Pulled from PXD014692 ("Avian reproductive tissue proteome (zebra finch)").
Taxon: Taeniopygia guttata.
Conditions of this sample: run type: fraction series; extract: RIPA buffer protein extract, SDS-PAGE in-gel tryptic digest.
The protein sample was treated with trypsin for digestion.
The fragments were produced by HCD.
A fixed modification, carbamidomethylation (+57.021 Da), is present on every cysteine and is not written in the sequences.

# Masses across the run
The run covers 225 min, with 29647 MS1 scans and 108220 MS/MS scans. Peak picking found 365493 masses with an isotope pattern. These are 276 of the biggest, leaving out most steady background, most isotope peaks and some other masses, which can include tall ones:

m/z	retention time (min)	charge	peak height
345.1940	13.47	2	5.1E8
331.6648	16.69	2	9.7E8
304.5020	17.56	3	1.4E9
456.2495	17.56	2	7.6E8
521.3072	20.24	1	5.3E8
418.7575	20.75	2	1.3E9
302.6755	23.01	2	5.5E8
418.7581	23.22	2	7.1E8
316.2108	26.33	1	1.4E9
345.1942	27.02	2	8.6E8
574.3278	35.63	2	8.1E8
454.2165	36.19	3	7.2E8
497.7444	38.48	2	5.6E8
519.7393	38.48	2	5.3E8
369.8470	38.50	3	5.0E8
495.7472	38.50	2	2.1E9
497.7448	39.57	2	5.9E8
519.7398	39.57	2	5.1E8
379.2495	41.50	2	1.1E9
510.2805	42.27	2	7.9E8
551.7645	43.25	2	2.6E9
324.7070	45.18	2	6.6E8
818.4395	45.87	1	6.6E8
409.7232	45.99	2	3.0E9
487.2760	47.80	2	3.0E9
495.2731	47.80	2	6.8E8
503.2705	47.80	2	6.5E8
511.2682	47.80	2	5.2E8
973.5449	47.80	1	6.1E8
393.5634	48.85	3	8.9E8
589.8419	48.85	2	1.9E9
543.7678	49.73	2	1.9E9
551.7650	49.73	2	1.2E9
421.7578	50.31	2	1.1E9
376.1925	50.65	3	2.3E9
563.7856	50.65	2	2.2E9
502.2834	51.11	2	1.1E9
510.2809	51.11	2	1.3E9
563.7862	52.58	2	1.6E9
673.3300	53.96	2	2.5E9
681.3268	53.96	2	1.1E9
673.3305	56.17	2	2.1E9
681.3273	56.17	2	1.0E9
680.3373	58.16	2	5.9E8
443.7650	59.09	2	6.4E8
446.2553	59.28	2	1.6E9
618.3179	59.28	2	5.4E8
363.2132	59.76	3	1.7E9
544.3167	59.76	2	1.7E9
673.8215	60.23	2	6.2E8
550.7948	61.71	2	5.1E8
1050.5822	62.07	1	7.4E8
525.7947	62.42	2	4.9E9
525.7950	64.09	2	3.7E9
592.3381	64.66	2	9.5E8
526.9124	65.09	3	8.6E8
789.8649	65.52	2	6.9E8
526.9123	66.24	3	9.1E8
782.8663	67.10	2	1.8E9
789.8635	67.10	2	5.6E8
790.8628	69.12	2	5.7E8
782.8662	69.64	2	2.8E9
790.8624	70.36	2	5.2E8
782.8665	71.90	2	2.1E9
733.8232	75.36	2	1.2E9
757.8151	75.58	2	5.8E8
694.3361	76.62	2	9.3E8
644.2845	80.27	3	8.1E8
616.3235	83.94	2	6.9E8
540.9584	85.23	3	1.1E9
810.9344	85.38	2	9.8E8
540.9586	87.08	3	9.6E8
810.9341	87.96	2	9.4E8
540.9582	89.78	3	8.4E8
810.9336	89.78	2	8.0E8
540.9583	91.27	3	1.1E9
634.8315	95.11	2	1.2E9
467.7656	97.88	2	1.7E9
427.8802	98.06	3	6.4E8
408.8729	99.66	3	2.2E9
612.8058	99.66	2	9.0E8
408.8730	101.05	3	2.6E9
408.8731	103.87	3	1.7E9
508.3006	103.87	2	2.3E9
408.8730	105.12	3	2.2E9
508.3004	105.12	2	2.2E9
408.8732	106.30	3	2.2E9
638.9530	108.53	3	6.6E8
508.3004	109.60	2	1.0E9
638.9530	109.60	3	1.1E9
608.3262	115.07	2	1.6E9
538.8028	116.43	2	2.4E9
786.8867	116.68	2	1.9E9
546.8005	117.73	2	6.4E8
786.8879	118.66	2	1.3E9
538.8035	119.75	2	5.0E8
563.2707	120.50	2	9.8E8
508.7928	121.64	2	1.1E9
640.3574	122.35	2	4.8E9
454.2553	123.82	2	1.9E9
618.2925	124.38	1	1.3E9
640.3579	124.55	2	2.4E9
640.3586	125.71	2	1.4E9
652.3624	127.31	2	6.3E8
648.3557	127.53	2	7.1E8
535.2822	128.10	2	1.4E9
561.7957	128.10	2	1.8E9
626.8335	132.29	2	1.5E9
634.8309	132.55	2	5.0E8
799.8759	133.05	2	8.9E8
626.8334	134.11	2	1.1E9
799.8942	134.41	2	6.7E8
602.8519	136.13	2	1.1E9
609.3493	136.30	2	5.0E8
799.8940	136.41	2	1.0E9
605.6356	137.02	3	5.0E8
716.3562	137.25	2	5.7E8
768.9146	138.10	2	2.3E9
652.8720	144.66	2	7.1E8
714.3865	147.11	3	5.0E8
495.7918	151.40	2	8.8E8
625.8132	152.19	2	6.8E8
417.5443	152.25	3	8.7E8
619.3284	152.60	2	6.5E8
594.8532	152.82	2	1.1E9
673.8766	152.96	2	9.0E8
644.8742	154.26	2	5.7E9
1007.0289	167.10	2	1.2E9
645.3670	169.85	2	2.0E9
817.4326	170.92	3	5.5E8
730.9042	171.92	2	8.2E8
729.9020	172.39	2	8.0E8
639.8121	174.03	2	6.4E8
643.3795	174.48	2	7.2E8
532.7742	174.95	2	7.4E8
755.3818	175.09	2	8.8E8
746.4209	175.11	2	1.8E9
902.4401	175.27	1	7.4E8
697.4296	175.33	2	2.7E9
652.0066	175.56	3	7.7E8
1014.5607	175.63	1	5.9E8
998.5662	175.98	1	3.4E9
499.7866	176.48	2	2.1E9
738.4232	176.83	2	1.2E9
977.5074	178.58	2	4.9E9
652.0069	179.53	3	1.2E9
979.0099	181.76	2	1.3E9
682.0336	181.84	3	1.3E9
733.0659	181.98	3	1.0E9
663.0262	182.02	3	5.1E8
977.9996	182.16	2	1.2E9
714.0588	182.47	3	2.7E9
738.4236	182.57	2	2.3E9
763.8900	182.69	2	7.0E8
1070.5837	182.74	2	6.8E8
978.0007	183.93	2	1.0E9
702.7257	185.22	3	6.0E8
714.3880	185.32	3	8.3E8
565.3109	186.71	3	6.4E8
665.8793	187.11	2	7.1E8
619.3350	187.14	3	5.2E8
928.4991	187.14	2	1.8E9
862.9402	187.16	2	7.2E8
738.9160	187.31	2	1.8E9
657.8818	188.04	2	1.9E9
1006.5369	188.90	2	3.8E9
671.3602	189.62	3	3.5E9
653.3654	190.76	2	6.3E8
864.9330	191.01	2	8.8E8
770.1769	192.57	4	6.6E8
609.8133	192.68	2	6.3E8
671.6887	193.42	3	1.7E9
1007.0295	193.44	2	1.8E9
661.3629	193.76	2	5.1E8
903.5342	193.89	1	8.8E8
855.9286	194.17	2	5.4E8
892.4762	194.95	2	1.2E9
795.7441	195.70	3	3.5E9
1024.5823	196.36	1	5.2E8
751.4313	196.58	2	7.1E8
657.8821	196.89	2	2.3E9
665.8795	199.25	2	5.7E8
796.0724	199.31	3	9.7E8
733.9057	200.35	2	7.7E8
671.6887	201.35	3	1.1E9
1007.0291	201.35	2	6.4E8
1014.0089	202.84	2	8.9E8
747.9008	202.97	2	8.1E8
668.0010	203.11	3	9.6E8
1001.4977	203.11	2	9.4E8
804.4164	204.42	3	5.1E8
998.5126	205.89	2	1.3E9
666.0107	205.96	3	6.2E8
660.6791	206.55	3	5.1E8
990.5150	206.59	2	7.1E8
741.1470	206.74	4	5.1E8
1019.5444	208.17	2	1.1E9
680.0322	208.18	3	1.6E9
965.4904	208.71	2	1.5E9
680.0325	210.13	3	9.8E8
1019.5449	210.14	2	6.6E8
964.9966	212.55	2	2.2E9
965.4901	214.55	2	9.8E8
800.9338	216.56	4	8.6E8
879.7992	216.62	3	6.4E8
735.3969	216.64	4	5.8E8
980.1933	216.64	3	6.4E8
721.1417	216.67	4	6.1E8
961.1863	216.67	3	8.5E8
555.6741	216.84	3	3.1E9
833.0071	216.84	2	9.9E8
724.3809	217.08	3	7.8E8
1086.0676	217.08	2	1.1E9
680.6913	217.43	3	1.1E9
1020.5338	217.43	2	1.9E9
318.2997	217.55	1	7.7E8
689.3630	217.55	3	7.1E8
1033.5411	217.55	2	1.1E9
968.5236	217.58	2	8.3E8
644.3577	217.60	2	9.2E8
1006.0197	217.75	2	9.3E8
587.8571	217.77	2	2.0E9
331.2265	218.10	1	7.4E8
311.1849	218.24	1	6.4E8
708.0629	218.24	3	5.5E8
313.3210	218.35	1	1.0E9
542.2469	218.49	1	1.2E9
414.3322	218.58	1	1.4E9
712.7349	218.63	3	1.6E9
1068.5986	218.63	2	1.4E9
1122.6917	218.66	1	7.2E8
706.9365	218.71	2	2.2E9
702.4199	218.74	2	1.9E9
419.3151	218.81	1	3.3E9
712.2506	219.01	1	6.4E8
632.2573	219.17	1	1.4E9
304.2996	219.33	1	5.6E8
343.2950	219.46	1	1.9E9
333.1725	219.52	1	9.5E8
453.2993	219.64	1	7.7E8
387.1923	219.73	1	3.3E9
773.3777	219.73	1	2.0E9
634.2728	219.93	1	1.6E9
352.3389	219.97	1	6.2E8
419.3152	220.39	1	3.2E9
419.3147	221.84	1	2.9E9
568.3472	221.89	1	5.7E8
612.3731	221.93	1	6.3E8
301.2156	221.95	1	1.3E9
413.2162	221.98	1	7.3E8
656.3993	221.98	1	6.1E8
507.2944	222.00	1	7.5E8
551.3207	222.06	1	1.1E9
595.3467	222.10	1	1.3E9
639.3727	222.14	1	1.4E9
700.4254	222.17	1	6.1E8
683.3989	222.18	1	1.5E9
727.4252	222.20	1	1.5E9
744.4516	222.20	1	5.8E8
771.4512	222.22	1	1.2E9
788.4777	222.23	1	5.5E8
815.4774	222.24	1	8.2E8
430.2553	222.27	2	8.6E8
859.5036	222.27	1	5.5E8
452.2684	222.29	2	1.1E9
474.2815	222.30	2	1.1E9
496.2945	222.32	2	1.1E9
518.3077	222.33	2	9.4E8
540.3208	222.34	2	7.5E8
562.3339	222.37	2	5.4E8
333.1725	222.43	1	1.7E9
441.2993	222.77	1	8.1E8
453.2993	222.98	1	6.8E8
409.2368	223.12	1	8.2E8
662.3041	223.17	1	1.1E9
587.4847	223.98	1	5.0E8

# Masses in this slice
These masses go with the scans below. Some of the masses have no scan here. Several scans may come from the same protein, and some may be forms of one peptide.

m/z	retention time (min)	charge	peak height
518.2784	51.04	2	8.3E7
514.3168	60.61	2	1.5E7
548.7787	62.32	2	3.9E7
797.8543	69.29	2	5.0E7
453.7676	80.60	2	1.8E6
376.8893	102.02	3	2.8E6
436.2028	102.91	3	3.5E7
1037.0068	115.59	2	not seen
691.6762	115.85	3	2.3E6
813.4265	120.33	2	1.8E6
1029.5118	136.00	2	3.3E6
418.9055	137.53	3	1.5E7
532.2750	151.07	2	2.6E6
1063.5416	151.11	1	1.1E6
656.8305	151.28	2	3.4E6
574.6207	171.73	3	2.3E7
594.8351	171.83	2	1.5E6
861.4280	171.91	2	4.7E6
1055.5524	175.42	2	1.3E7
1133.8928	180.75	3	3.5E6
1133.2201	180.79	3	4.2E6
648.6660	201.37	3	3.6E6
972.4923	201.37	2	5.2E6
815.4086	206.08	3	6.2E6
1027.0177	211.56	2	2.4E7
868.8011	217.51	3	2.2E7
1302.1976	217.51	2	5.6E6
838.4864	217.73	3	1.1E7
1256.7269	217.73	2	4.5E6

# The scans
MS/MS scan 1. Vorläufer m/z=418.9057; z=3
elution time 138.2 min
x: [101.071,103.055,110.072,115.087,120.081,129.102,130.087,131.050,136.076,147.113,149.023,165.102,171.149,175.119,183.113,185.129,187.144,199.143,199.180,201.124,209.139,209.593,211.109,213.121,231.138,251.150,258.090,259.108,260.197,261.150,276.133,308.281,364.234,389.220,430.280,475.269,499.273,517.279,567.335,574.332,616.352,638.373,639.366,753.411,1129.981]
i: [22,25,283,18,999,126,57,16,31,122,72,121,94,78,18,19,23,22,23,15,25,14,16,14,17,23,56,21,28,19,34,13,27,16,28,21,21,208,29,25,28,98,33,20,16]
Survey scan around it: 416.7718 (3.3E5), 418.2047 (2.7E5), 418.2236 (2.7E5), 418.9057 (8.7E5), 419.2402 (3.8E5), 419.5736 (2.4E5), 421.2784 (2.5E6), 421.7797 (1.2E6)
Suggested sequence: FQLLHVPCLK (confidence 99%)
Protein: Solute carrier family 66 member 3 (A0A674HI34)
Ion assignments: 120.081 = imm. F, 110.072 = imm. H, 517.279 = y4+, 129.102 = y1-H2O+, 147.113 = y1+, 130.087 = y1-NH3+, 258.090 = int(PC), 276.133 = b2+, 639.366 = b5+, 260.197 = y2+, 616.352 = y5+, 364.234 = int(LLH), 251.150 = int(LH), 101.071 = imm. Q, 499.273 = y4-H2O+, 259.108 = b2-NH3+, 753.411 = y6+, 389.220 = b3+

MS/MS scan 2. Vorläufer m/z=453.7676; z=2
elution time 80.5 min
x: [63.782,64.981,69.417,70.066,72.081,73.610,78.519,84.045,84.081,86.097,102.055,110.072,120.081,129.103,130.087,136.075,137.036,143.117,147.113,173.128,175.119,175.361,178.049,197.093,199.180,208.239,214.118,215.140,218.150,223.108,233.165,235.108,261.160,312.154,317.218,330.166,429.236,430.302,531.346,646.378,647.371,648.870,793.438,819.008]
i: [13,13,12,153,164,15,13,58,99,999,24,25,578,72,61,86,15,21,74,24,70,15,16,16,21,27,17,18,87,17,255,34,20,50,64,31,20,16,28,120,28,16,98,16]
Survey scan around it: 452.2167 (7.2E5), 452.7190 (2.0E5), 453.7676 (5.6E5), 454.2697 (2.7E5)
Suggested sequence: LFDTLVAK (confidence 99%)
Protein: Calaxin (CLXN, H0YTC4)
Ion assignments: 86.097 = imm. L/I, 120.081 = imm. F, 233.165 = a2+, 72.081 = imm. V, 646.378 = y6+, 84.081 = imm. K-NH3, 793.438 = y7+, 218.150 = y2+, 147.113 = y1+, 129.103 = y1-H2O+, 317.218 = y3+, 130.087 = y1-NH3+, 312.154 = int(DTL-H2O), 330.166 = int(DTL), 531.346 = y5+, 429.236 = int(DTLV), 261.160 = b2+, 215.140 = int(TL), 430.302 = y4+

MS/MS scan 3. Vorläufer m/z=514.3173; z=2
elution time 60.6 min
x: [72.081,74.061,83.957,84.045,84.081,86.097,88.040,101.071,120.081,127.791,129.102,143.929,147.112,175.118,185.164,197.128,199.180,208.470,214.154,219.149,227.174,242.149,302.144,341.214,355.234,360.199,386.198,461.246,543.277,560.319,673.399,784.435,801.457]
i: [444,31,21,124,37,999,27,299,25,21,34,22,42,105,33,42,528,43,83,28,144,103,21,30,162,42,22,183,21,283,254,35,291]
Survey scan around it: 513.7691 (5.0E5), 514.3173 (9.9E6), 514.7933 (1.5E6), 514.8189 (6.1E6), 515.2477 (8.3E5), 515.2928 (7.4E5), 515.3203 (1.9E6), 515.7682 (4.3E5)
Suggested sequence: LIQIVTNAR (confidence 99%)
Protein: Solute carrier family 66 member 3 (A0A674HI34)
Ion assignments: 86.097 = imm. L/I, 199.180 = a2+, 72.081 = imm. V, 101.071 = imm. Q, 801.457 = y7+, 560.319 = y5+, 673.399 = y6+, 461.246 = y4+, 355.234 = b3+, 227.174 = b2+, 84.045 = imm. Q-NH3, 175.118 = y1+, 242.149 = int(IQ), 214.154 = int(IQ-CO), 360.199 = y3+, 784.435 = y7-NH3+, 74.061 = imm. T

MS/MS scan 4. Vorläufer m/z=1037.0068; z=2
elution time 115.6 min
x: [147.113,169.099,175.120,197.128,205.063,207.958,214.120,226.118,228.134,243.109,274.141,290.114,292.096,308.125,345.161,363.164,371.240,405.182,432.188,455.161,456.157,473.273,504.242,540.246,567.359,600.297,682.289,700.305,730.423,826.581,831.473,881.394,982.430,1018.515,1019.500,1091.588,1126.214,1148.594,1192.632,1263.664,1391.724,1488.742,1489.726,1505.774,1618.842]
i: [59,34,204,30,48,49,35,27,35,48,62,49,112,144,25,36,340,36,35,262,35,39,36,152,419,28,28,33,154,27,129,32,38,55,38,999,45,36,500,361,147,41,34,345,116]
Suggested sequence: YSGM[Oxidation]INQATPYTYPVPVR (confidence 99%)
Protein: NADH dehydrogenase [ubiquinone] 1 alpha subcomplex subunit 3 (NDUFA3, A0A674HJF9)
Ion assignments: 1091.588 = y9+, 1192.632 = y10+, 567.359 = y5+, 1263.664 = y11+, 1505.774 = y13+, 371.240 = y3+, 455.161 = b4+, 175.120 = y1+, 730.423 = y6+, 1391.724 = y12+, 308.125 = b3+, 831.473 = y7+, 1618.842 = y14+, 292.096 = int(SGM[Oxidation]), 290.114 = b3-H2O+, 205.063 = int(GM[Oxidation]), 243.109 = int(NQ), 1488.742 = y13-NH3+, 982.430 = b9+, 405.182 = int(SGM[Oxidation]I), 504.242 = b5-CH4SO+, 432.188 = int(GM[Oxidation]IN), 228.134 = int(IN), 881.394 = b8+, 197.128 = int(PV), 682.289 = b6+

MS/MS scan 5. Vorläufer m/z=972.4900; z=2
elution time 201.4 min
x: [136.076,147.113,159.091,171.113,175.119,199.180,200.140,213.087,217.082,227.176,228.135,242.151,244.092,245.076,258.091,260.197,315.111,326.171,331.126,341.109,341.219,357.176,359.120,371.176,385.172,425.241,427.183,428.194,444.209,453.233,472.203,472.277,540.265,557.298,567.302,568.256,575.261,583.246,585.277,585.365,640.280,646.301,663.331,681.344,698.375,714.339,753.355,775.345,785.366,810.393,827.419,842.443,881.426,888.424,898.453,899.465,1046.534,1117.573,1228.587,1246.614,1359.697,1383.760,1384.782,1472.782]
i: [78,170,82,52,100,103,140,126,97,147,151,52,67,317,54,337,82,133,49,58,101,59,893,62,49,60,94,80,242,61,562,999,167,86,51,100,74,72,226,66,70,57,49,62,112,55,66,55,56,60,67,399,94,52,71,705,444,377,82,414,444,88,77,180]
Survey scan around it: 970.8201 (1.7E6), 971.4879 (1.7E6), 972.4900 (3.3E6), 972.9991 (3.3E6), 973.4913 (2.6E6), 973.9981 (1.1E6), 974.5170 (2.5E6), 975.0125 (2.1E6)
Suggested sequence: DENLLLEAFGPCLPDIK (confidence 99%)
Protein: Calaxin (CLXN, H0YTC4)
Ion assignments: 472.277 = y4+, 359.120 = b3+, 899.465 = y8+, 472.203 = b4+, 1046.534 = y9+, 1359.697 = y12+, 1246.614 = y11+, 842.443 = y7+, 1117.573 = y10+, 260.197 = y2+, 245.076 = b2+, 444.209 = a4+, 1472.782 = y13+, 147.113 = y1+, 228.135 = int(NL), 227.176 = int(LL), 200.140 = int(NL-CO), 326.171 = int(LPD), 213.087 = int(PD), 698.375 = b6+, 199.180 = int(LL-CO), 341.219 = int(NLL), 568.256 = b5-NH3+, 217.082 = a2+, 881.426 = b8-NH3+, 315.111 = int(GPC), 428.194 = int(GPCL), 898.453 = b8+, 827.419 = b7+, 244.092 = int(EN), 585.365 = y5+, 371.176 = int(PCL), 681.344 = b6-NH3+, 810.393 = b7-NH3+, 357.176 = int(ENL), 341.109 = b3-H2O+, 258.091 = int(PC), 331.126 = a3+

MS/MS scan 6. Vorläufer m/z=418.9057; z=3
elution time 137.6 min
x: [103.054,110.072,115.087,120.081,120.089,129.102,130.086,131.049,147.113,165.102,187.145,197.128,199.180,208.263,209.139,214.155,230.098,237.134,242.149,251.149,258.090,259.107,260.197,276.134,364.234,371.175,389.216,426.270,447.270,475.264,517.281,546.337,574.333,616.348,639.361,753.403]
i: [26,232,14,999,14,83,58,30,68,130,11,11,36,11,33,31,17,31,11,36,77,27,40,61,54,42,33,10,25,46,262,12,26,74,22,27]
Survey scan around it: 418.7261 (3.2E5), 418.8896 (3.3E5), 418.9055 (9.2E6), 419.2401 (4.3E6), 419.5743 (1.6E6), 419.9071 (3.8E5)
Same precursor as scan 1. The peaks in common include that scan's b2+, b3+, b5+, y1+, y2+, y4+, y5+ and y6+.
Suggested sequence: FQLLHVPCLK (confidence 99%)
Protein: Solute carrier family 66 member 3 (A0A674HI34)
Ion assignments: 120.081 = imm. F, 517.281 = y4+, 110.072 = imm. H, 129.102 = y1-H2O+, 258.090 = int(PC), 616.348 = y5+, 147.113 = y1+, 276.134 = b2+, 130.086 = y1-NH3+, 364.234 = int(LLH), 371.175 = int(PCL), 260.197 = y2+, 251.149 = int(LH), 209.139 = int(HV-CO), 389.216 = b3+, 214.155 = int(QL-CO), 237.134 = int(HV), 753.403 = y6+, 259.107 = b2-NH3+, 447.270 = int(LHVP), 639.361 = b5+, 230.098 = int(PC-CO), 242.149 = int(QL), 197.128 = int(VP)

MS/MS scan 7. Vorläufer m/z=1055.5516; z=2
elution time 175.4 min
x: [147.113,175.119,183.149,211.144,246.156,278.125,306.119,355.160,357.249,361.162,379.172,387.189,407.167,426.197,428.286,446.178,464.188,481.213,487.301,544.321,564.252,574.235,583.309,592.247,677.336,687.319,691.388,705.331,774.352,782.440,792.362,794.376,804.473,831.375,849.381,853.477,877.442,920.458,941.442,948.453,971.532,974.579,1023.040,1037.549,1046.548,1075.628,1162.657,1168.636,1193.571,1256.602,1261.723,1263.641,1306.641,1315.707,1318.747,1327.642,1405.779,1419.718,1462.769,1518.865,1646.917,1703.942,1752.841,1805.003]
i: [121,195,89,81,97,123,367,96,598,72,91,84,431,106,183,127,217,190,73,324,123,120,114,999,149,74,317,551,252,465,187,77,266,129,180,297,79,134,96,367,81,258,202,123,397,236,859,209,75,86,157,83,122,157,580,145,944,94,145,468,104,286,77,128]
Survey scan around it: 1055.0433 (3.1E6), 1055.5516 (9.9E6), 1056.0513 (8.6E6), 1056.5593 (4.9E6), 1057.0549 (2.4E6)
Suggested sequence: [Gln->pyro-Glu]-QGHTGQLSGVSTGLLFGGALAR (confidence 99%)
Protein: Solute carrier family 66 member 3 (A0A674HI34)
Ion assignments: 592.247 = b6+, 1405.779 = y15+, 1162.657 = y12+, 1318.747 = y14+, 705.331 = b7+, 1518.865 = y16+, 407.167 = b4+, 1046.548 = p-H2O++, 948.453 = b10+, 306.119 = b3+, 544.321 = y6+, 691.388 = y7+, 1703.942 = y18+, 804.473 = y8+, 974.579 = y10+, 774.352 = b8-H2O+, 1075.628 = y11+, 464.188 = b5+, 175.119 = y1+, 792.362 = b8+, 849.381 = b9+, 1261.723 = y13+, 677.336 = a7+, 920.458 = a10+, 831.375 = b9-H2O+, 1805.003 = y19+, 446.178 = b5-H2O+, 564.252 = a6+, 278.125 = a3+, 1306.641 = b14+, 574.235 = b6-H2O+, 1646.917 = y17+, 246.156 = y2+, 1419.718 = b15+, 379.172 = a4+, 971.532 = y20++, 687.319 = b7-H2O+, 487.301 = y5+

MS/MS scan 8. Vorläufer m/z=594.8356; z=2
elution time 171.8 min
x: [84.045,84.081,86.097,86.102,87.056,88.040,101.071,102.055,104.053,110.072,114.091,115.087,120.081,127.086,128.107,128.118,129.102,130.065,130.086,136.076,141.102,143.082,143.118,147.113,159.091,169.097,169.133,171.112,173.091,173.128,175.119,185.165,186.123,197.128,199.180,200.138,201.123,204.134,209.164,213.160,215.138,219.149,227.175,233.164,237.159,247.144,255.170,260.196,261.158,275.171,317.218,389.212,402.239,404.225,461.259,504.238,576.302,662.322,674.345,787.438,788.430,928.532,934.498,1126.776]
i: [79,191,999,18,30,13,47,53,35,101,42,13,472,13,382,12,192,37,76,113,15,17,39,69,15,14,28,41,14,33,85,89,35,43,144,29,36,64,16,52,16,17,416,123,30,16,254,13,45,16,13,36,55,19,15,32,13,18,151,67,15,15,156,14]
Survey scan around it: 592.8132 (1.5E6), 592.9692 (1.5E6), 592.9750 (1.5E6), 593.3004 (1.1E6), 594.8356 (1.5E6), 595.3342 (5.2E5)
Suggested sequence: no peptide assigned

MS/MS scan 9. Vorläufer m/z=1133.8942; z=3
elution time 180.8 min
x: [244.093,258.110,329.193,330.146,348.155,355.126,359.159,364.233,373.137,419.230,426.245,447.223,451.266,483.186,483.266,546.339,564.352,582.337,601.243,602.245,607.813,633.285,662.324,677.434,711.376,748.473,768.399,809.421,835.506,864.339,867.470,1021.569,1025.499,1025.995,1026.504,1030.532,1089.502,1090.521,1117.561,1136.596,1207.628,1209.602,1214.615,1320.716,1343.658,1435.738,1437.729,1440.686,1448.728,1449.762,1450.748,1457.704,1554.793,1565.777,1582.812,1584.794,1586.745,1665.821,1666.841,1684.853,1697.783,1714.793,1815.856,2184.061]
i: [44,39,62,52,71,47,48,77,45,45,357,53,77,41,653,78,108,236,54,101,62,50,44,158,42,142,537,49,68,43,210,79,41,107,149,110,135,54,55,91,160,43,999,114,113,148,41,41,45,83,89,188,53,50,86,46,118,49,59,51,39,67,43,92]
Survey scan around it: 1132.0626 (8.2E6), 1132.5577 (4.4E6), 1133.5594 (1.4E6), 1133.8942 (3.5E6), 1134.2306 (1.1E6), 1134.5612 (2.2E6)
Suggested sequence: ILHSLLASGEDALDFTQENEPSYVGEVGPPGR via the M+2 peak (confidence 99%)
Protein: Nuclear pore complex protein Nup93 (A0A674GB52)
Ion assignments: 1214.615 = y12+, 483.266 = y5+, 768.399 = y8+, 426.245 = y4+, 582.337 = y6+, 867.470 = y9+, 1457.704 = y14+, 1207.628 = b12+, 677.434 = b6+, 1435.738 = b14+, 748.473 = b7+, 1586.745 = y15+, 1320.716 = b13+, 1343.658 = y13+, 1030.532 = y10+, 564.352 = b5+, 2184.061 = b20+, 1136.596 = b11+, 1582.812 = b15+, 1021.569 = b10+, 546.339 = b5-H2O+, 451.266 = b4+, 364.233 = b3+, 348.155 = int(PSY), 835.506 = b8+, 1714.793 = y16+, 329.193 = y3+, 607.813 = y12++, 1117.561 = y11+, 447.223 = int(ALDF), 330.146 = int(PSY-H2O), 633.285 = int(PSYVGE), 359.159 = int(TQE), 355.126 = int(ENE-H2O), 373.137 = int(ENE), 244.093 = int(EN), 1815.856 = y17+, 711.376 = y7+, 1440.686 = y14-NH3+, 1697.783 = y16-NH3+, 258.110 = int(QE)

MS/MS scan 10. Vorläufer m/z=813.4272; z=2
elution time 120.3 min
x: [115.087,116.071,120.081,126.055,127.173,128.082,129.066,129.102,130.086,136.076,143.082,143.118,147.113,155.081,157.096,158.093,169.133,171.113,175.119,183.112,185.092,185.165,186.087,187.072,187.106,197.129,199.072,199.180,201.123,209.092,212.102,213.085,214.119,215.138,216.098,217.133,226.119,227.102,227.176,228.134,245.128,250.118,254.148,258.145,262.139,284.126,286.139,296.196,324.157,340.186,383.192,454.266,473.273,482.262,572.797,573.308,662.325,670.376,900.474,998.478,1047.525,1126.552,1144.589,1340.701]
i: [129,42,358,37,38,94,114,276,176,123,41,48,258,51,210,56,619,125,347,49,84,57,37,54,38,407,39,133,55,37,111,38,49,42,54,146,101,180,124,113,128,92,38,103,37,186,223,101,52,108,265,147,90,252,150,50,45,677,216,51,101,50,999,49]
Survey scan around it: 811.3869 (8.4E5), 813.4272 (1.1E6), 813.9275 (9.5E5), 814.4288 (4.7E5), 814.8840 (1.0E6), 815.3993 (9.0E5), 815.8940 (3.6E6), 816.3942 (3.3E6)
Suggested sequence: VGEPVPFTEPPESLK (confidence 99%)
Protein: Leucine rich pentatricopeptide repeat containing (LRPPRC, H0Z011)
Ion assignments: 1144.589 = y10+, 670.376 = y6+, 169.133 = int(PV-CO), 197.129 = int(PV), 120.081 = imm. F, 129.102 = a2+, 383.192 = b4+, 147.113 = y1+, 482.262 = b5+, 286.139 = b3+, 900.474 = y8+, 157.096 = b2+, 284.126 = int(GEP), 227.102 = int(EP), 130.086 = y1-NH3+, 572.797 = y10++, 454.266 = a5+, 217.133 = int(PF-CO), 245.128 = int(PF), 258.145 = a3+, 1047.525 = y9+, 201.123 = int(SL), 187.072 = int(GE), 324.157 = int(EPP), 183.112 = int(SL-H2O), 1340.701 = y12+, 209.092 = int(EP-H2O)

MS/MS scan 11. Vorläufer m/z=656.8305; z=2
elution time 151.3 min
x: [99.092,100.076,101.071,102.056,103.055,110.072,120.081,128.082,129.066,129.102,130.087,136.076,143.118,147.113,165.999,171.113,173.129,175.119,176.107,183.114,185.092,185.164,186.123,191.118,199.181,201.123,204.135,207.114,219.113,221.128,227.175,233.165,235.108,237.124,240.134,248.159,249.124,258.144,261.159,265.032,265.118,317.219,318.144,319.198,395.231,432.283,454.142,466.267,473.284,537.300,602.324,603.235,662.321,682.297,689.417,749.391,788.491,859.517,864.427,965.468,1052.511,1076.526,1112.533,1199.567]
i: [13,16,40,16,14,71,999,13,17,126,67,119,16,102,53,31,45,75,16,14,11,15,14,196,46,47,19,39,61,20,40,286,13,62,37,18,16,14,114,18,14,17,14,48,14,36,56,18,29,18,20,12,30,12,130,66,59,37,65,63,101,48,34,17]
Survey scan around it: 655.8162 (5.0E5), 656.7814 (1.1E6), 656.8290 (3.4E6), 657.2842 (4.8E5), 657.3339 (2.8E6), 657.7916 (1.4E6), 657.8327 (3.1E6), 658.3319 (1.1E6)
Suggested sequence: LSFTDFEQAVR (confidence 99%)
Protein: Calaxin (CLXN, H0YTC4)
Ion assignments: 120.081 = imm. F, 175.119 = y1+, 749.391 = y6+, 864.427 = y7+, 965.468 = y8+, 201.123 = b2+, 173.129 = a2+, 101.071 = imm. Q, 1112.533 = y9+, 473.284 = y4+, 602.324 = y5+, 1199.567 = y10+, 102.056 = imm. E, 183.114 = b2-H2O+

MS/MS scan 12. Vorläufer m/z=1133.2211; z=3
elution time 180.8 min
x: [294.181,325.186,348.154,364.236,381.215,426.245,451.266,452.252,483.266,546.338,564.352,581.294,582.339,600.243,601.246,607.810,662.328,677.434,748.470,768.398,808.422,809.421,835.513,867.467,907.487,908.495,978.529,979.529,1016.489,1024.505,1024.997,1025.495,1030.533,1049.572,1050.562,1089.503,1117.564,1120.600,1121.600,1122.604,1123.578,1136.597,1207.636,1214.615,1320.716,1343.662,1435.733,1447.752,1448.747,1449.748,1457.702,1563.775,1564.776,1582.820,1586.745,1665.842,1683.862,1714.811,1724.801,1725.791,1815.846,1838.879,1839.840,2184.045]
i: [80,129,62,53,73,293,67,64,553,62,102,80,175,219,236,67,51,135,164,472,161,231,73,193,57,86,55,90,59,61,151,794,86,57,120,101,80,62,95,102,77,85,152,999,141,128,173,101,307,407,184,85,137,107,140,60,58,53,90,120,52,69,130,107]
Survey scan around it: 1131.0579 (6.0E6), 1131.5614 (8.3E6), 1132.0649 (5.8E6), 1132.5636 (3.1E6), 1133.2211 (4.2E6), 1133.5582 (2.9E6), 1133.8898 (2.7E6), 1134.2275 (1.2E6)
Suggested sequence: ILHSLLASGEDALDFTQENEPSYVGEVGPPGR (confidence 99%)
Protein: Nuclear pore complex protein Nup93 (A0A674GB52)
Ion assignments: 1214.615 = y12+, 483.266 = y5+, 768.398 = y8+, 426.245 = y4+, 867.467 = y9+, 1457.702 = y14+, 582.339 = y6+, 1435.733 = b14+, 748.470 = b7+, 1207.636 = b12+, 1320.716 = b13+, 1586.745 = y15+, 677.434 = b6+, 1343.662 = y13+, 1582.820 = b15+, 2184.045 = b20+, 564.352 = b5+, 1030.533 = y10+, 1136.597 = b11+, 1117.564 = y11+, 835.513 = b8+, 451.266 = b4+, 607.810 = y12++, 348.154 = int(PSY), 546.338 = b5-H2O+, 1665.842 = b16-H2O+, 1683.862 = b16+, 364.236 = b3+, 1714.811 = y16+, 1815.846 = y17+

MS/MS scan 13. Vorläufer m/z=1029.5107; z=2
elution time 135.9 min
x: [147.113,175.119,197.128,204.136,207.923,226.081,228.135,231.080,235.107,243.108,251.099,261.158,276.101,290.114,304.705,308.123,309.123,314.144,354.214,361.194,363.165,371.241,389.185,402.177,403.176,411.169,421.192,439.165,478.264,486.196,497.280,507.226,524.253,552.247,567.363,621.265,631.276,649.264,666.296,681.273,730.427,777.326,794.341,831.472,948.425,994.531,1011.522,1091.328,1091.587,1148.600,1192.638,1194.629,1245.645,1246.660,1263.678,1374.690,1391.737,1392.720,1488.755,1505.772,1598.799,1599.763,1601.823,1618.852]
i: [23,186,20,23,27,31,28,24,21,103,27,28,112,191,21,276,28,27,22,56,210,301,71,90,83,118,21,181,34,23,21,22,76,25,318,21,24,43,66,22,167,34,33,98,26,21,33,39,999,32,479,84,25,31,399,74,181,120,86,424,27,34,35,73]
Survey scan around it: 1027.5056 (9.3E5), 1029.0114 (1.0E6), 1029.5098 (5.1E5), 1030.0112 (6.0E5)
Suggested sequence: YSGMINQATPYTYPVPVR via the M+1 peak (confidence 99%)
Protein: NADH dehydrogenase [ubiquinone] 1 alpha subcomplex subunit 3 (NDUFA3, A0A674HJF9)
Ion assignments: 1091.587 = y9+, 1192.638 = y10+, 1505.772 = y13+, 1263.678 = y11+, 567.363 = y5+, 371.241 = y3+, 308.123 = b3+, 290.114 = b3-H2O+, 175.119 = y1+, 439.165 = b4+, 1391.737 = y12+, 730.427 = y6+, 411.169 = a4+, 276.101 = int(SGM), 243.108 = int(NQ), 831.472 = y7+, 1488.755 = y13-NH3+, 524.253 = a5+, 1374.690 = y12-NH3+, 1618.852 = y14+, 389.185 = int(SGMI), 666.296 = b6+, 649.264 = b6-NH3+, 1601.823 = y14-NH3+, 777.326 = b7-NH3+, 794.341 = b7+, 1246.660 = y11-NH3+, 228.135 = int(IN), 251.099 = b2+, 314.144 = int(NQA), 948.425 = b9-H2O+, 552.247 = b5+, 1245.645 = y11-H2O+, 354.214 = y3-NH3+, 994.531 = y8+, 197.128 = int(PV)

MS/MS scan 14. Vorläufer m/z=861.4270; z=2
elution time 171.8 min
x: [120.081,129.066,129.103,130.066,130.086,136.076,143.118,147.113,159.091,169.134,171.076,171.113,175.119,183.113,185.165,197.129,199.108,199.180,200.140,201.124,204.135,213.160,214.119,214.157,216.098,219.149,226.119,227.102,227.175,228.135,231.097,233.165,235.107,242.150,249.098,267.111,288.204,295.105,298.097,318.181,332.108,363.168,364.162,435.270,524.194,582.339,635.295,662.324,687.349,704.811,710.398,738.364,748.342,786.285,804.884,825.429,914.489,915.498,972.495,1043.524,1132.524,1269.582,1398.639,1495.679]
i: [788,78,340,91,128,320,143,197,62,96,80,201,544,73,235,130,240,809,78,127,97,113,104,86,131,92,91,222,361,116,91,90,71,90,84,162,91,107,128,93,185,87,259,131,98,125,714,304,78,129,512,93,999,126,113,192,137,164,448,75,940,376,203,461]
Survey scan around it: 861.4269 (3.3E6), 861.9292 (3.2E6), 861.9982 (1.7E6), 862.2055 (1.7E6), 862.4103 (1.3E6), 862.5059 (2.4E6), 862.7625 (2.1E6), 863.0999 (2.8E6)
Suggested sequence: LLPEHCFDQFFLR (confidence 99%)
Protein: Solute carrier family 66 member 3 (A0A674HI34)
Ion assignments: 748.342 = y11++, 1132.524 = y8+, 199.180 = a2+, 120.081 = imm. F, 635.295 = y9++, 175.119 = y1+, 710.398 = y5+, 1495.679 = y11+, 972.495 = y7+, 1269.582 = y9+, 227.175 = b2+, 364.162 = int(PEH), 199.108 = int(PE-CO), 227.102 = int(PE), 825.429 = y6+, 267.111 = int(EH), 435.270 = y3+, 298.097 = int(HC), 786.285 = int(PEHCFD), 582.339 = y4+, 804.884 = y12++, 524.194 = int(PEHC), 288.204 = y2+, 249.098 = int(EH-H2O)

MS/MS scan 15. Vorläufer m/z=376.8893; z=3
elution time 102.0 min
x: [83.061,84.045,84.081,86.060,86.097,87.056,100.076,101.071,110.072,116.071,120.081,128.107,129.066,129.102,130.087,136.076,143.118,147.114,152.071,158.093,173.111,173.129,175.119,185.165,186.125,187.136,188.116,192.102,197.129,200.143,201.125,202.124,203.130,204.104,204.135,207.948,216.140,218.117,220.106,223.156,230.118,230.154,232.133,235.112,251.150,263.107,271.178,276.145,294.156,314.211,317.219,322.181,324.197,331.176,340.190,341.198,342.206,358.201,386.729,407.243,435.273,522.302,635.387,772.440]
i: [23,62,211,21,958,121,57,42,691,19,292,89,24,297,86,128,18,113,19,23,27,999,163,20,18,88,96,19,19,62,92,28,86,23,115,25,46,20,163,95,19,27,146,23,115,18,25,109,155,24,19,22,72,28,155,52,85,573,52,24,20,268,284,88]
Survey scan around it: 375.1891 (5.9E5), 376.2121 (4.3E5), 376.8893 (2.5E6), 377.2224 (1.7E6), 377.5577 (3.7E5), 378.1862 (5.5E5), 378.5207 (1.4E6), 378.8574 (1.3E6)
Suggested sequence: SLGVHLSFIR (confidence 99%)
Protein: ADP-ribosylation factor GTPase-activating protein 2 (ARFGAP2, A0A674GVV2)
Ion assignments: 173.129 = a2+, 86.097 = imm. L/I, 110.072 = imm. H, 120.081 = imm. F, 635.387 = y5+, 522.302 = y4+, 175.119 = y1+, 294.156 = int(GVH), 251.150 = int(HL), 223.156 = int(HL-CO), 201.125 = b2+, 772.440 = y6+, 386.729 = y6++, 230.154 = a3+, 271.178 = y2-NH3+, 407.243 = int(LGVH), 158.093 = y1-NH3+, 435.273 = y3+

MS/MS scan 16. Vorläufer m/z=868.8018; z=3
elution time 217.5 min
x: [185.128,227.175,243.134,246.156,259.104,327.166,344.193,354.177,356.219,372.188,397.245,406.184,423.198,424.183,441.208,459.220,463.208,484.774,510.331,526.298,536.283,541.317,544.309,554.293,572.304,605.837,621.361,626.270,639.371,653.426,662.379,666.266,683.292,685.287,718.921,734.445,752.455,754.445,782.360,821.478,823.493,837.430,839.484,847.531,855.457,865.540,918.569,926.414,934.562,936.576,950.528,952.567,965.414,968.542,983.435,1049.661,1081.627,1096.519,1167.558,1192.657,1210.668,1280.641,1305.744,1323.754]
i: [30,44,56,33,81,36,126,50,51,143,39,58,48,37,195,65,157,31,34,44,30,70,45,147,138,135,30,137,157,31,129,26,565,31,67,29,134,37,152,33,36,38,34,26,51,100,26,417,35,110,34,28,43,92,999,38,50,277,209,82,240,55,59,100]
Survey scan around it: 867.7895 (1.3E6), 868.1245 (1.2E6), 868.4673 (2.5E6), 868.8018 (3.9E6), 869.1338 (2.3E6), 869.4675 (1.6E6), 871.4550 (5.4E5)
Suggested sequence: SGGGLSLPSVLLELLALGGSVGYGCAR via the M+1 peak (confidence 99%)
Protein: Solute carrier family 66 member 3 (A0A674HI34)
Ion assignments: 983.435 = y10+, 683.292 = y6+, 926.414 = y9+, 1096.519 = y11+, 1210.668 = b13+, 1167.558 = y12+, 441.208 = b6-H2O+, 463.208 = y4+, 639.371 = int(PSVLLE), 782.360 = y7+, 554.293 = b7-H2O+, 372.188 = b5+, 572.304 = b7+, 626.270 = y5+, 344.193 = a5+, 1323.754 = b14+, 968.542 = b11+, 1192.657 = b13-H2O+, 259.104 = b4+, 459.220 = b6+, 1305.744 = b14-H2O+, 406.184 = y3+, 243.134 = int(LE), 1280.641 = y13+, 855.457 = b10+, 356.219 = int(LLE), 354.177 = b5-H2O+, 1081.627 = b12+, 544.309 = a7+, 227.175 = int(LL), 397.245 = int(LPSV), 510.331 = int(PSVLL), 950.528 = b11-H2O+, 246.156 = y2+, 185.128 = int(LA), 666.266 = y6-NH3+

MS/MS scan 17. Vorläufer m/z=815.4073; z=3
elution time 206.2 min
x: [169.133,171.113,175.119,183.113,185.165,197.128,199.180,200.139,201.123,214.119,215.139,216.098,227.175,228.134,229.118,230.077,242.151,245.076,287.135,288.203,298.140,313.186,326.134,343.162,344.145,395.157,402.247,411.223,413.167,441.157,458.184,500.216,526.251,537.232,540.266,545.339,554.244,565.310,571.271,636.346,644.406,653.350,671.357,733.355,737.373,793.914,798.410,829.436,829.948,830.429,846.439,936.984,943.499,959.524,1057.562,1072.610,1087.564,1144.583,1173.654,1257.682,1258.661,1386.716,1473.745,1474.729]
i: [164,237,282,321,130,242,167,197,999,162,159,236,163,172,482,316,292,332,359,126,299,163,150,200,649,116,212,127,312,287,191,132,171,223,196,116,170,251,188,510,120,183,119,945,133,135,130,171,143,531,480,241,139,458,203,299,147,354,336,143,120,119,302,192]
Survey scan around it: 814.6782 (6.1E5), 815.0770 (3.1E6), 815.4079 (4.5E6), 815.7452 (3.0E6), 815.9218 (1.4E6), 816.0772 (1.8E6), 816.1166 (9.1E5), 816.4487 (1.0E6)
Suggested sequence: DSQLQSQARALIM[Dioxidation]FAGM[Oxidation]IPYR (confidence 25%); else AGM[Oxidation]AEGGSGSSGSPGSARPGLRGVLGR (confidence 5%); else other (confidence 70%)
Protein: Nuclear pore complex protein Nup93 (A0A674GB52), if the peptide is right
Ion assignments under the best match: 175.119 = y1+, 936.984 = y16++, 1057.562 = y18++, 1474.729 = b13+, 829.436 = y14++, 793.914 = y13++

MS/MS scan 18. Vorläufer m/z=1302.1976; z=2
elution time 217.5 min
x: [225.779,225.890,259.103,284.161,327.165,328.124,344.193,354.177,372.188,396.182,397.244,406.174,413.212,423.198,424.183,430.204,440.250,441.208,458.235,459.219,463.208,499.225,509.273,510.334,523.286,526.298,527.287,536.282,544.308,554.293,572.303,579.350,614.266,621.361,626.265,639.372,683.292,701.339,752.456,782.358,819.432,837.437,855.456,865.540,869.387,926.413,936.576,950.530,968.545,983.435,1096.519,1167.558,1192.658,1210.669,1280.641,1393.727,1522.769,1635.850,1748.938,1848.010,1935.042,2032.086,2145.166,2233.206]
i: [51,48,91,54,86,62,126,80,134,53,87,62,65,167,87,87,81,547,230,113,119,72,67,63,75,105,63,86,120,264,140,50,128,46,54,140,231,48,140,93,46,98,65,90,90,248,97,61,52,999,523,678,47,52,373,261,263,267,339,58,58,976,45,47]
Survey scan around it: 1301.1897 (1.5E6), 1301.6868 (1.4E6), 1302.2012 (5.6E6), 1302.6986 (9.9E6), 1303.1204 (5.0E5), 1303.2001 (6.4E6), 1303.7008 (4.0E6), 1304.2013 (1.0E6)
Suggested sequence: SGGGLSLPSVLLELLALGGSVGYGCAR (confidence 99%)
Protein: Solute carrier family 66 member 3 (A0A674HI34)
Ion assignments: 983.435 = y10+, 2032.086 = y20+, 1167.558 = y12+, 441.208 = b6-H2O+, 1096.519 = y11+, 1280.641 = y13+, 1748.938 = y17+, 1635.850 = y16+, 554.293 = b7-H2O+, 1522.769 = y15+, 1393.727 = y14+, 926.413 = y9+, 683.292 = y6+, 639.372 = int(PSVLLE), 572.303 = b7+, 372.188 = b5+, 344.193 = a5+, 544.308 = a7+, 463.208 = y4+, 459.219 = b6+, 782.358 = y7+, 259.103 = b4+, 869.387 = y8+, 397.244 = int(LPSV), 354.177 = b5-H2O+, 855.456 = b10+, 950.530 = b11-H2O+, 1935.042 = y19+, 1848.010 = y18+, 284.161 = int(PSV), 626.265 = y5+, 1210.669 = b13+, 968.545 = b11+, 1192.658 = b13-H2O+, 2145.166 = y21+

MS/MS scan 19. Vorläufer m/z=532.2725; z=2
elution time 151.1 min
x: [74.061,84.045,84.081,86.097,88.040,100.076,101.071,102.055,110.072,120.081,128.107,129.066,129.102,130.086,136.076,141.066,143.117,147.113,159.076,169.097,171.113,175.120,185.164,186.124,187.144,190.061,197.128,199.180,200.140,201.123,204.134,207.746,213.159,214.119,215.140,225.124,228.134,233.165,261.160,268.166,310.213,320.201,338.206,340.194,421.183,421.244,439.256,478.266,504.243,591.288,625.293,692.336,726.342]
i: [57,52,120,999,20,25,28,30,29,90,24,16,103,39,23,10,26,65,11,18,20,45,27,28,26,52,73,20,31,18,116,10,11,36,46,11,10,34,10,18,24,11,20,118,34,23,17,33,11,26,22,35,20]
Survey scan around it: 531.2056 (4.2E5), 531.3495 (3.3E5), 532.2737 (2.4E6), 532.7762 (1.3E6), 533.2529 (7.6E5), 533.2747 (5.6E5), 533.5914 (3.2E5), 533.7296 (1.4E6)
Suggested sequence: VIPESNYGGK (confidence 98%)
Protein: Transient receptor potential cation channel subfamily M member 8 (TRPM8, H0YZE5)
Ion assignments: 86.097 = imm. L/I, 84.081 = imm. K-NH3, 204.134 = y2+, 129.102 = y1-H2O+, 147.113 = y1+, 84.045 = imm. E-H2O, 130.086 = y1-NH3+, 102.055 = imm. E, 186.124 = y2-H2O+, 185.164 = a2+, 310.213 = b3+, 136.076 = imm. Y, 421.244 = b4-H2O+, 625.293 = y6+, 439.256 = b4+, 213.159 = b2+, 261.160 = y3+

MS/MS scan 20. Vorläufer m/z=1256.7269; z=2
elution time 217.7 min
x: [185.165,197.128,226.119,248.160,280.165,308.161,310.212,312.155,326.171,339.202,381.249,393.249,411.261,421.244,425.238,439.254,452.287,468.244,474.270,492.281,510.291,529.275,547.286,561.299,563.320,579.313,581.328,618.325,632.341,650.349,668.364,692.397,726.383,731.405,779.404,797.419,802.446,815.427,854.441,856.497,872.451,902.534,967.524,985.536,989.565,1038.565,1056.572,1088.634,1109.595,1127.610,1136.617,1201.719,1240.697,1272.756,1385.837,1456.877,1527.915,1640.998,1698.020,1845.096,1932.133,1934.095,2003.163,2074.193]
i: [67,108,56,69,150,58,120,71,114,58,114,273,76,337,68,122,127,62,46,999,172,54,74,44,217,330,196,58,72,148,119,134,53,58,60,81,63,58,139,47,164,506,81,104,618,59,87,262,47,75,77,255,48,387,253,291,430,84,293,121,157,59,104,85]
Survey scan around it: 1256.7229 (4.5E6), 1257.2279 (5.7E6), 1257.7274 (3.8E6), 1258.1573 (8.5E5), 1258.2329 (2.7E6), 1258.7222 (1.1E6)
Suggested sequence: EPVIAASFGIAALALVSPLLSPFTK (confidence 99%)
Protein: NADH dehydrogenase [ubiquinone] 1 alpha subcomplex subunit 3 (NDUFA3, A0A674HJF9)
Ion assignments: 492.281 = y4+, 989.565 = y9+, 902.534 = y8+, 1527.915 = y15+, 1272.756 = y12+, 421.244 = b4-H2O+, 579.313 = y5+, 1698.020 = y17+, 1456.877 = y14+, 1088.634 = y10+, 1201.719 = y11+, 1385.837 = y13+, 563.320 = b6-H2O+, 581.328 = b6+, 510.291 = b5+, 872.451 = b9+, 1932.133 = y19+, 650.349 = b7-H2O+, 854.441 = b9-H2O+, 692.397 = y6+, 452.287 = int(PVIAA), 439.254 = b4+, 1845.096 = y18+, 310.212 = int(PVI), 668.364 = b7+, 326.171 = b3+, 381.249 = int(PVIA), 197.128 = int(PV), 2003.163 = y20+, 985.536 = b10+, 1056.572 = b11+, 2074.193 = y21+, 1640.998 = y16+, 967.524 = b10-H2O+, 797.419 = b8-H2O+, 411.261 = a4+, 1127.610 = b12+, 248.160 = y2+, 1038.565 = b11-H2O+, 815.427 = b8+, 308.161 = b3-H2O+, 1240.697 = b13+, 1109.595 = b12-H2O+, 474.270 = y4-H2O+, 561.299 = y5-H2O+

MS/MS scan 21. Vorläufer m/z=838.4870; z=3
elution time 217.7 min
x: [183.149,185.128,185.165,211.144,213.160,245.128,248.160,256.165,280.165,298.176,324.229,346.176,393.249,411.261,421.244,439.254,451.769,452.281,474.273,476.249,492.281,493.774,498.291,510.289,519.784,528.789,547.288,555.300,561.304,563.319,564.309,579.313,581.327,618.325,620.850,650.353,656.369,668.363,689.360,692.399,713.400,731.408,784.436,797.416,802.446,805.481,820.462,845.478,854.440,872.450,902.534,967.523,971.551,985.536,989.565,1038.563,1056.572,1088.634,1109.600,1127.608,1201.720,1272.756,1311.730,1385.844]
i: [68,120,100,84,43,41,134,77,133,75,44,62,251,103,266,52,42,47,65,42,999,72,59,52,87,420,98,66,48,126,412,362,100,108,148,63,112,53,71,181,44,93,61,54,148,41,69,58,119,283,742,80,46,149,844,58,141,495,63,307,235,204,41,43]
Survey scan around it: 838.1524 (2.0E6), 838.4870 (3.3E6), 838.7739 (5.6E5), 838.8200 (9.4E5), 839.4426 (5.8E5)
Suggested sequence: EPVIAASFGIAALALVSPLLSPFTK via the M+1 peak (confidence 99%)
Protein: NADH dehydrogenase [ubiquinone] 1 alpha subcomplex subunit 3 (NDUFA3, A0A674HJF9)
Ion assignments: 492.281 = y4+, 989.565 = y9+, 902.534 = y8+, 1088.634 = y10+, 579.313 = y5+, 1127.608 = b12+, 872.450 = b9+, 421.244 = b4-H2O+, 1201.720 = y11+, 1272.756 = y12+, 692.399 = y6+, 985.536 = b10+, 1056.572 = b11+, 248.160 = y2+, 563.319 = b6-H2O+, 185.128 = int(IA), 854.440 = b9-H2O+, 411.261 = a4+, 185.165 = int(VI-CO), 581.327 = b6+, 211.144 = int(PL), 967.523 = b10-H2O+, 256.165 = int(IAA), 298.176 = a3+, 183.149 = int(PL-CO), 474.273 = y4-H2O+, 650.353 = b7-H2O+, 1109.600 = b12-H2O+, 346.176 = int(PFT), 1038.563 = b11-H2O+, 797.416 = b8-H2O+, 668.363 = b7+, 510.289 = b5+, 439.254 = b4+, 561.304 = y5-H2O+, 971.551 = y9-H2O+, 324.229 = int(PLL), 1385.844 = y13+, 213.160 = int(VI), 451.769 = y8++, 245.128 = int(PF), 1311.730 = b14+, 805.481 = y7+

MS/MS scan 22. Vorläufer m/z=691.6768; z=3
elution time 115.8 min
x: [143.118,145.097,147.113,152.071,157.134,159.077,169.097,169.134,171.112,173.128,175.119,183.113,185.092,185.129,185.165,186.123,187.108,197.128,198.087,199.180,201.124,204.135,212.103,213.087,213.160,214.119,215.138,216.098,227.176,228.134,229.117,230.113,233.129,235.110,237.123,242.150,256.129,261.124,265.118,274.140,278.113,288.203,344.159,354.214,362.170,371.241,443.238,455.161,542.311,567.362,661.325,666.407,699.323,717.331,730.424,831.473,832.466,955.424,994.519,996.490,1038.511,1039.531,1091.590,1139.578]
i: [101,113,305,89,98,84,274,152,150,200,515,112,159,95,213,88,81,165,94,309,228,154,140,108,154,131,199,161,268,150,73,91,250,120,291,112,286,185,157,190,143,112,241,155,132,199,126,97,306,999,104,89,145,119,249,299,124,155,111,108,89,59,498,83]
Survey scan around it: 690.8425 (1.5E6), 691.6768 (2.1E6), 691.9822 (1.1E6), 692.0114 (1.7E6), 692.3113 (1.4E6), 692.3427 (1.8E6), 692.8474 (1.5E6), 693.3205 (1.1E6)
Same neutral mass as scan 4, in a different charge state and at about the same time. The peaks in common include that scan's b4+, y1+, y3+, y5+, y6+, y7+ and y9+.
Suggested sequence: YSGM[Oxidation]INQATPYTYPVPVR (confidence 90%)
Protein: NADH dehydrogenase [ubiquinone] 1 alpha subcomplex subunit 3 (NDUFA3, A0A674HJF9)
Ion assignments: 567.362 = y5+, 175.119 = y1+, 1091.590 = y9+, 831.473 = y7+, 730.424 = y6+, 344.159 = int(TPY-H2O), 371.241 = y3+, 354.214 = y3-NH3+, 362.170 = int(TPY), 455.161 = b4+, 186.123 = y3++

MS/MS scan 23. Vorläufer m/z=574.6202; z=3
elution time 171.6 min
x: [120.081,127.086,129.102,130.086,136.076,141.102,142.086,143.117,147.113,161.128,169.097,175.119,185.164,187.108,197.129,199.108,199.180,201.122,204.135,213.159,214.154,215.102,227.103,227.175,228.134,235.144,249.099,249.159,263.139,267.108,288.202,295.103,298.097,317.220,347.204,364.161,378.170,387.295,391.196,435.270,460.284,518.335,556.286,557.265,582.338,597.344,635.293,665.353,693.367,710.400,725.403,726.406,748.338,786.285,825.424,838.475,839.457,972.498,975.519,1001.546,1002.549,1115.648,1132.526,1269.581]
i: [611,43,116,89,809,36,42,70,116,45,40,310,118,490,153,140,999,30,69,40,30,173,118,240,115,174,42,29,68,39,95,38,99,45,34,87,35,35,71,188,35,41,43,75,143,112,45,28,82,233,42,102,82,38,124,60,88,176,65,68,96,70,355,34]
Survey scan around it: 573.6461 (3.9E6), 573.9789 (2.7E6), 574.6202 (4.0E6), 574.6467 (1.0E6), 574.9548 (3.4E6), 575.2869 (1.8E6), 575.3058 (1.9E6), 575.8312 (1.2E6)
Same neutral mass as scan 14, at another charge and at about the same time. Shared peaks include that scan's y4+, y5+, y6+, y7+, y8+, y9+, y9++ and y11++.
Suggested sequence: LLPEHCFDQFFLR (confidence 99%)
Protein: Solute carrier family 66 member 3 (A0A674HI34)
Ion assignments: 199.180 = a2+, 120.081 = imm. F, 1132.526 = y8+, 175.119 = y1+, 227.175 = b2+, 710.400 = y5+, 435.270 = y3+, 972.498 = y7+, 582.338 = y4+, 199.108 = int(PE-CO), 825.424 = y6+, 227.103 = int(PE), 298.097 = int(HC), 288.202 = y2+, 364.161 = int(PEH), 748.338 = y11++, 693.367 = y5-NH3+, 635.293 = y9++, 249.099 = int(EH-H2O), 267.108 = int(EH), 786.285 = int(PEHCFD), 1269.581 = y9+

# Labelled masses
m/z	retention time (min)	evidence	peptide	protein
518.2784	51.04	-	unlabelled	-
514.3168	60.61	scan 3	LIQIVTNAR	Solute carrier family 66 member 3 (A0A674HI34)
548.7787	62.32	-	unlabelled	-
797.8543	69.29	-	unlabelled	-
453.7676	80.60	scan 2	LFDTLVAK	CLXN
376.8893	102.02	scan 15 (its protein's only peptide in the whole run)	SLGVHLSFIR	ARFGAP2 (rests on one peptide)
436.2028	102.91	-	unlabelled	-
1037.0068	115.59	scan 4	YSGM[Oxidation]INQATPYTYPVPVR	NDUFA3
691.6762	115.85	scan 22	YSGM[Oxidation]INQATPYTYPVPVR	NDUFA3
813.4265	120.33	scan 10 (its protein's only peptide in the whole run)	VGEPVPFTEPPESLK	LRPPRC (rests on one peptide)
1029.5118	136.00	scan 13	YSGMINQATPYTYPVPVR via the M+1 peak	NDUFA3
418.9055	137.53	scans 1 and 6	FQLLHVPCLK	Solute carrier family 66 member 3 (A0A674HI34)
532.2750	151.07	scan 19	VIPESNYGGK	TRPM8
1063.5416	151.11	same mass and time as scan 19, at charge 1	VIPESNYGGK	TRPM8
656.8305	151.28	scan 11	LSFTDFEQAVR	CLXN
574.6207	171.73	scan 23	LLPEHCFDQFFLR	Solute carrier family 66 member 3 (A0A674HI34)
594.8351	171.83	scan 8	unlabelled	-
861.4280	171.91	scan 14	LLPEHCFDQFFLR	Solute carrier family 66 member 3 (A0A674HI34)
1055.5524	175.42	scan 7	[Gln->pyro-Glu]-QGHTGQLSGVSTGLLFGGALAR	Solute carrier family 66 member 3 (A0A674HI34)
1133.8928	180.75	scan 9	ILHSLLASGEDALDFTQENEPSYVGEVGPPGR via the M+2 peak	Nuclear pore complex protein Nup93 (A0A674GB52)
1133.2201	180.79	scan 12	ILHSLLASGEDALDFTQENEPSYVGEVGPPGR	Nuclear pore complex protein Nup93 (A0A674GB52)
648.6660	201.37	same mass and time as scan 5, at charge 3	DENLLLEAFGPCLPDIK	CLXN
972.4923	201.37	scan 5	DENLLLEAFGPCLPDIK	CLXN
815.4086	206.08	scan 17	DSQLQSQARALIM[Dioxidation]FAGM[Oxidation]IPYR (only a guess)	Nuclear pore complex protein Nup93 (A0A674GB52), if the peptide is right
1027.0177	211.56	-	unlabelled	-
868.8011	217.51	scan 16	SGGGLSLPSVLLELLALGGSVGYGCAR via the M+1 peak	Solute carrier family 66 member 3 (A0A674HI34)
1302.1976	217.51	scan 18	SGGGLSLPSVLLELLALGGSVGYGCAR	Solute carrier family 66 member 3 (A0A674HI34)
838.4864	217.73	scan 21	EPVIAASFGIAALALVSPLLSPFTK via the M+1 peak	NDUFA3
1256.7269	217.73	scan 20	EPVIAASFGIAALALVSPLLSPFTK	NDUFA3

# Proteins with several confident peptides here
- Scans 1, 3, 6, 7, 14, 16, 18 and 23: 5 peptides of Solute carrier family 66 member 3 (A0A674HI34). These scans cover residues 12-34, 65-91 and 165-195 of its 240 residues.
- Scans 2, 5 and 11: 3 peptides of Calaxin (CLXN, H0YTC4). These scans cover residues 31-38 and 165-192 of its 207 residues.
- Scans 4, 13, 20, 21 and 22: 2 peptides of NADH dehydrogenase [ubiquinone] 1 alpha subcomplex subunit 3 (NDUFA3, A0A674HJF9). These scans cover residues 16-58 of its 84 residues.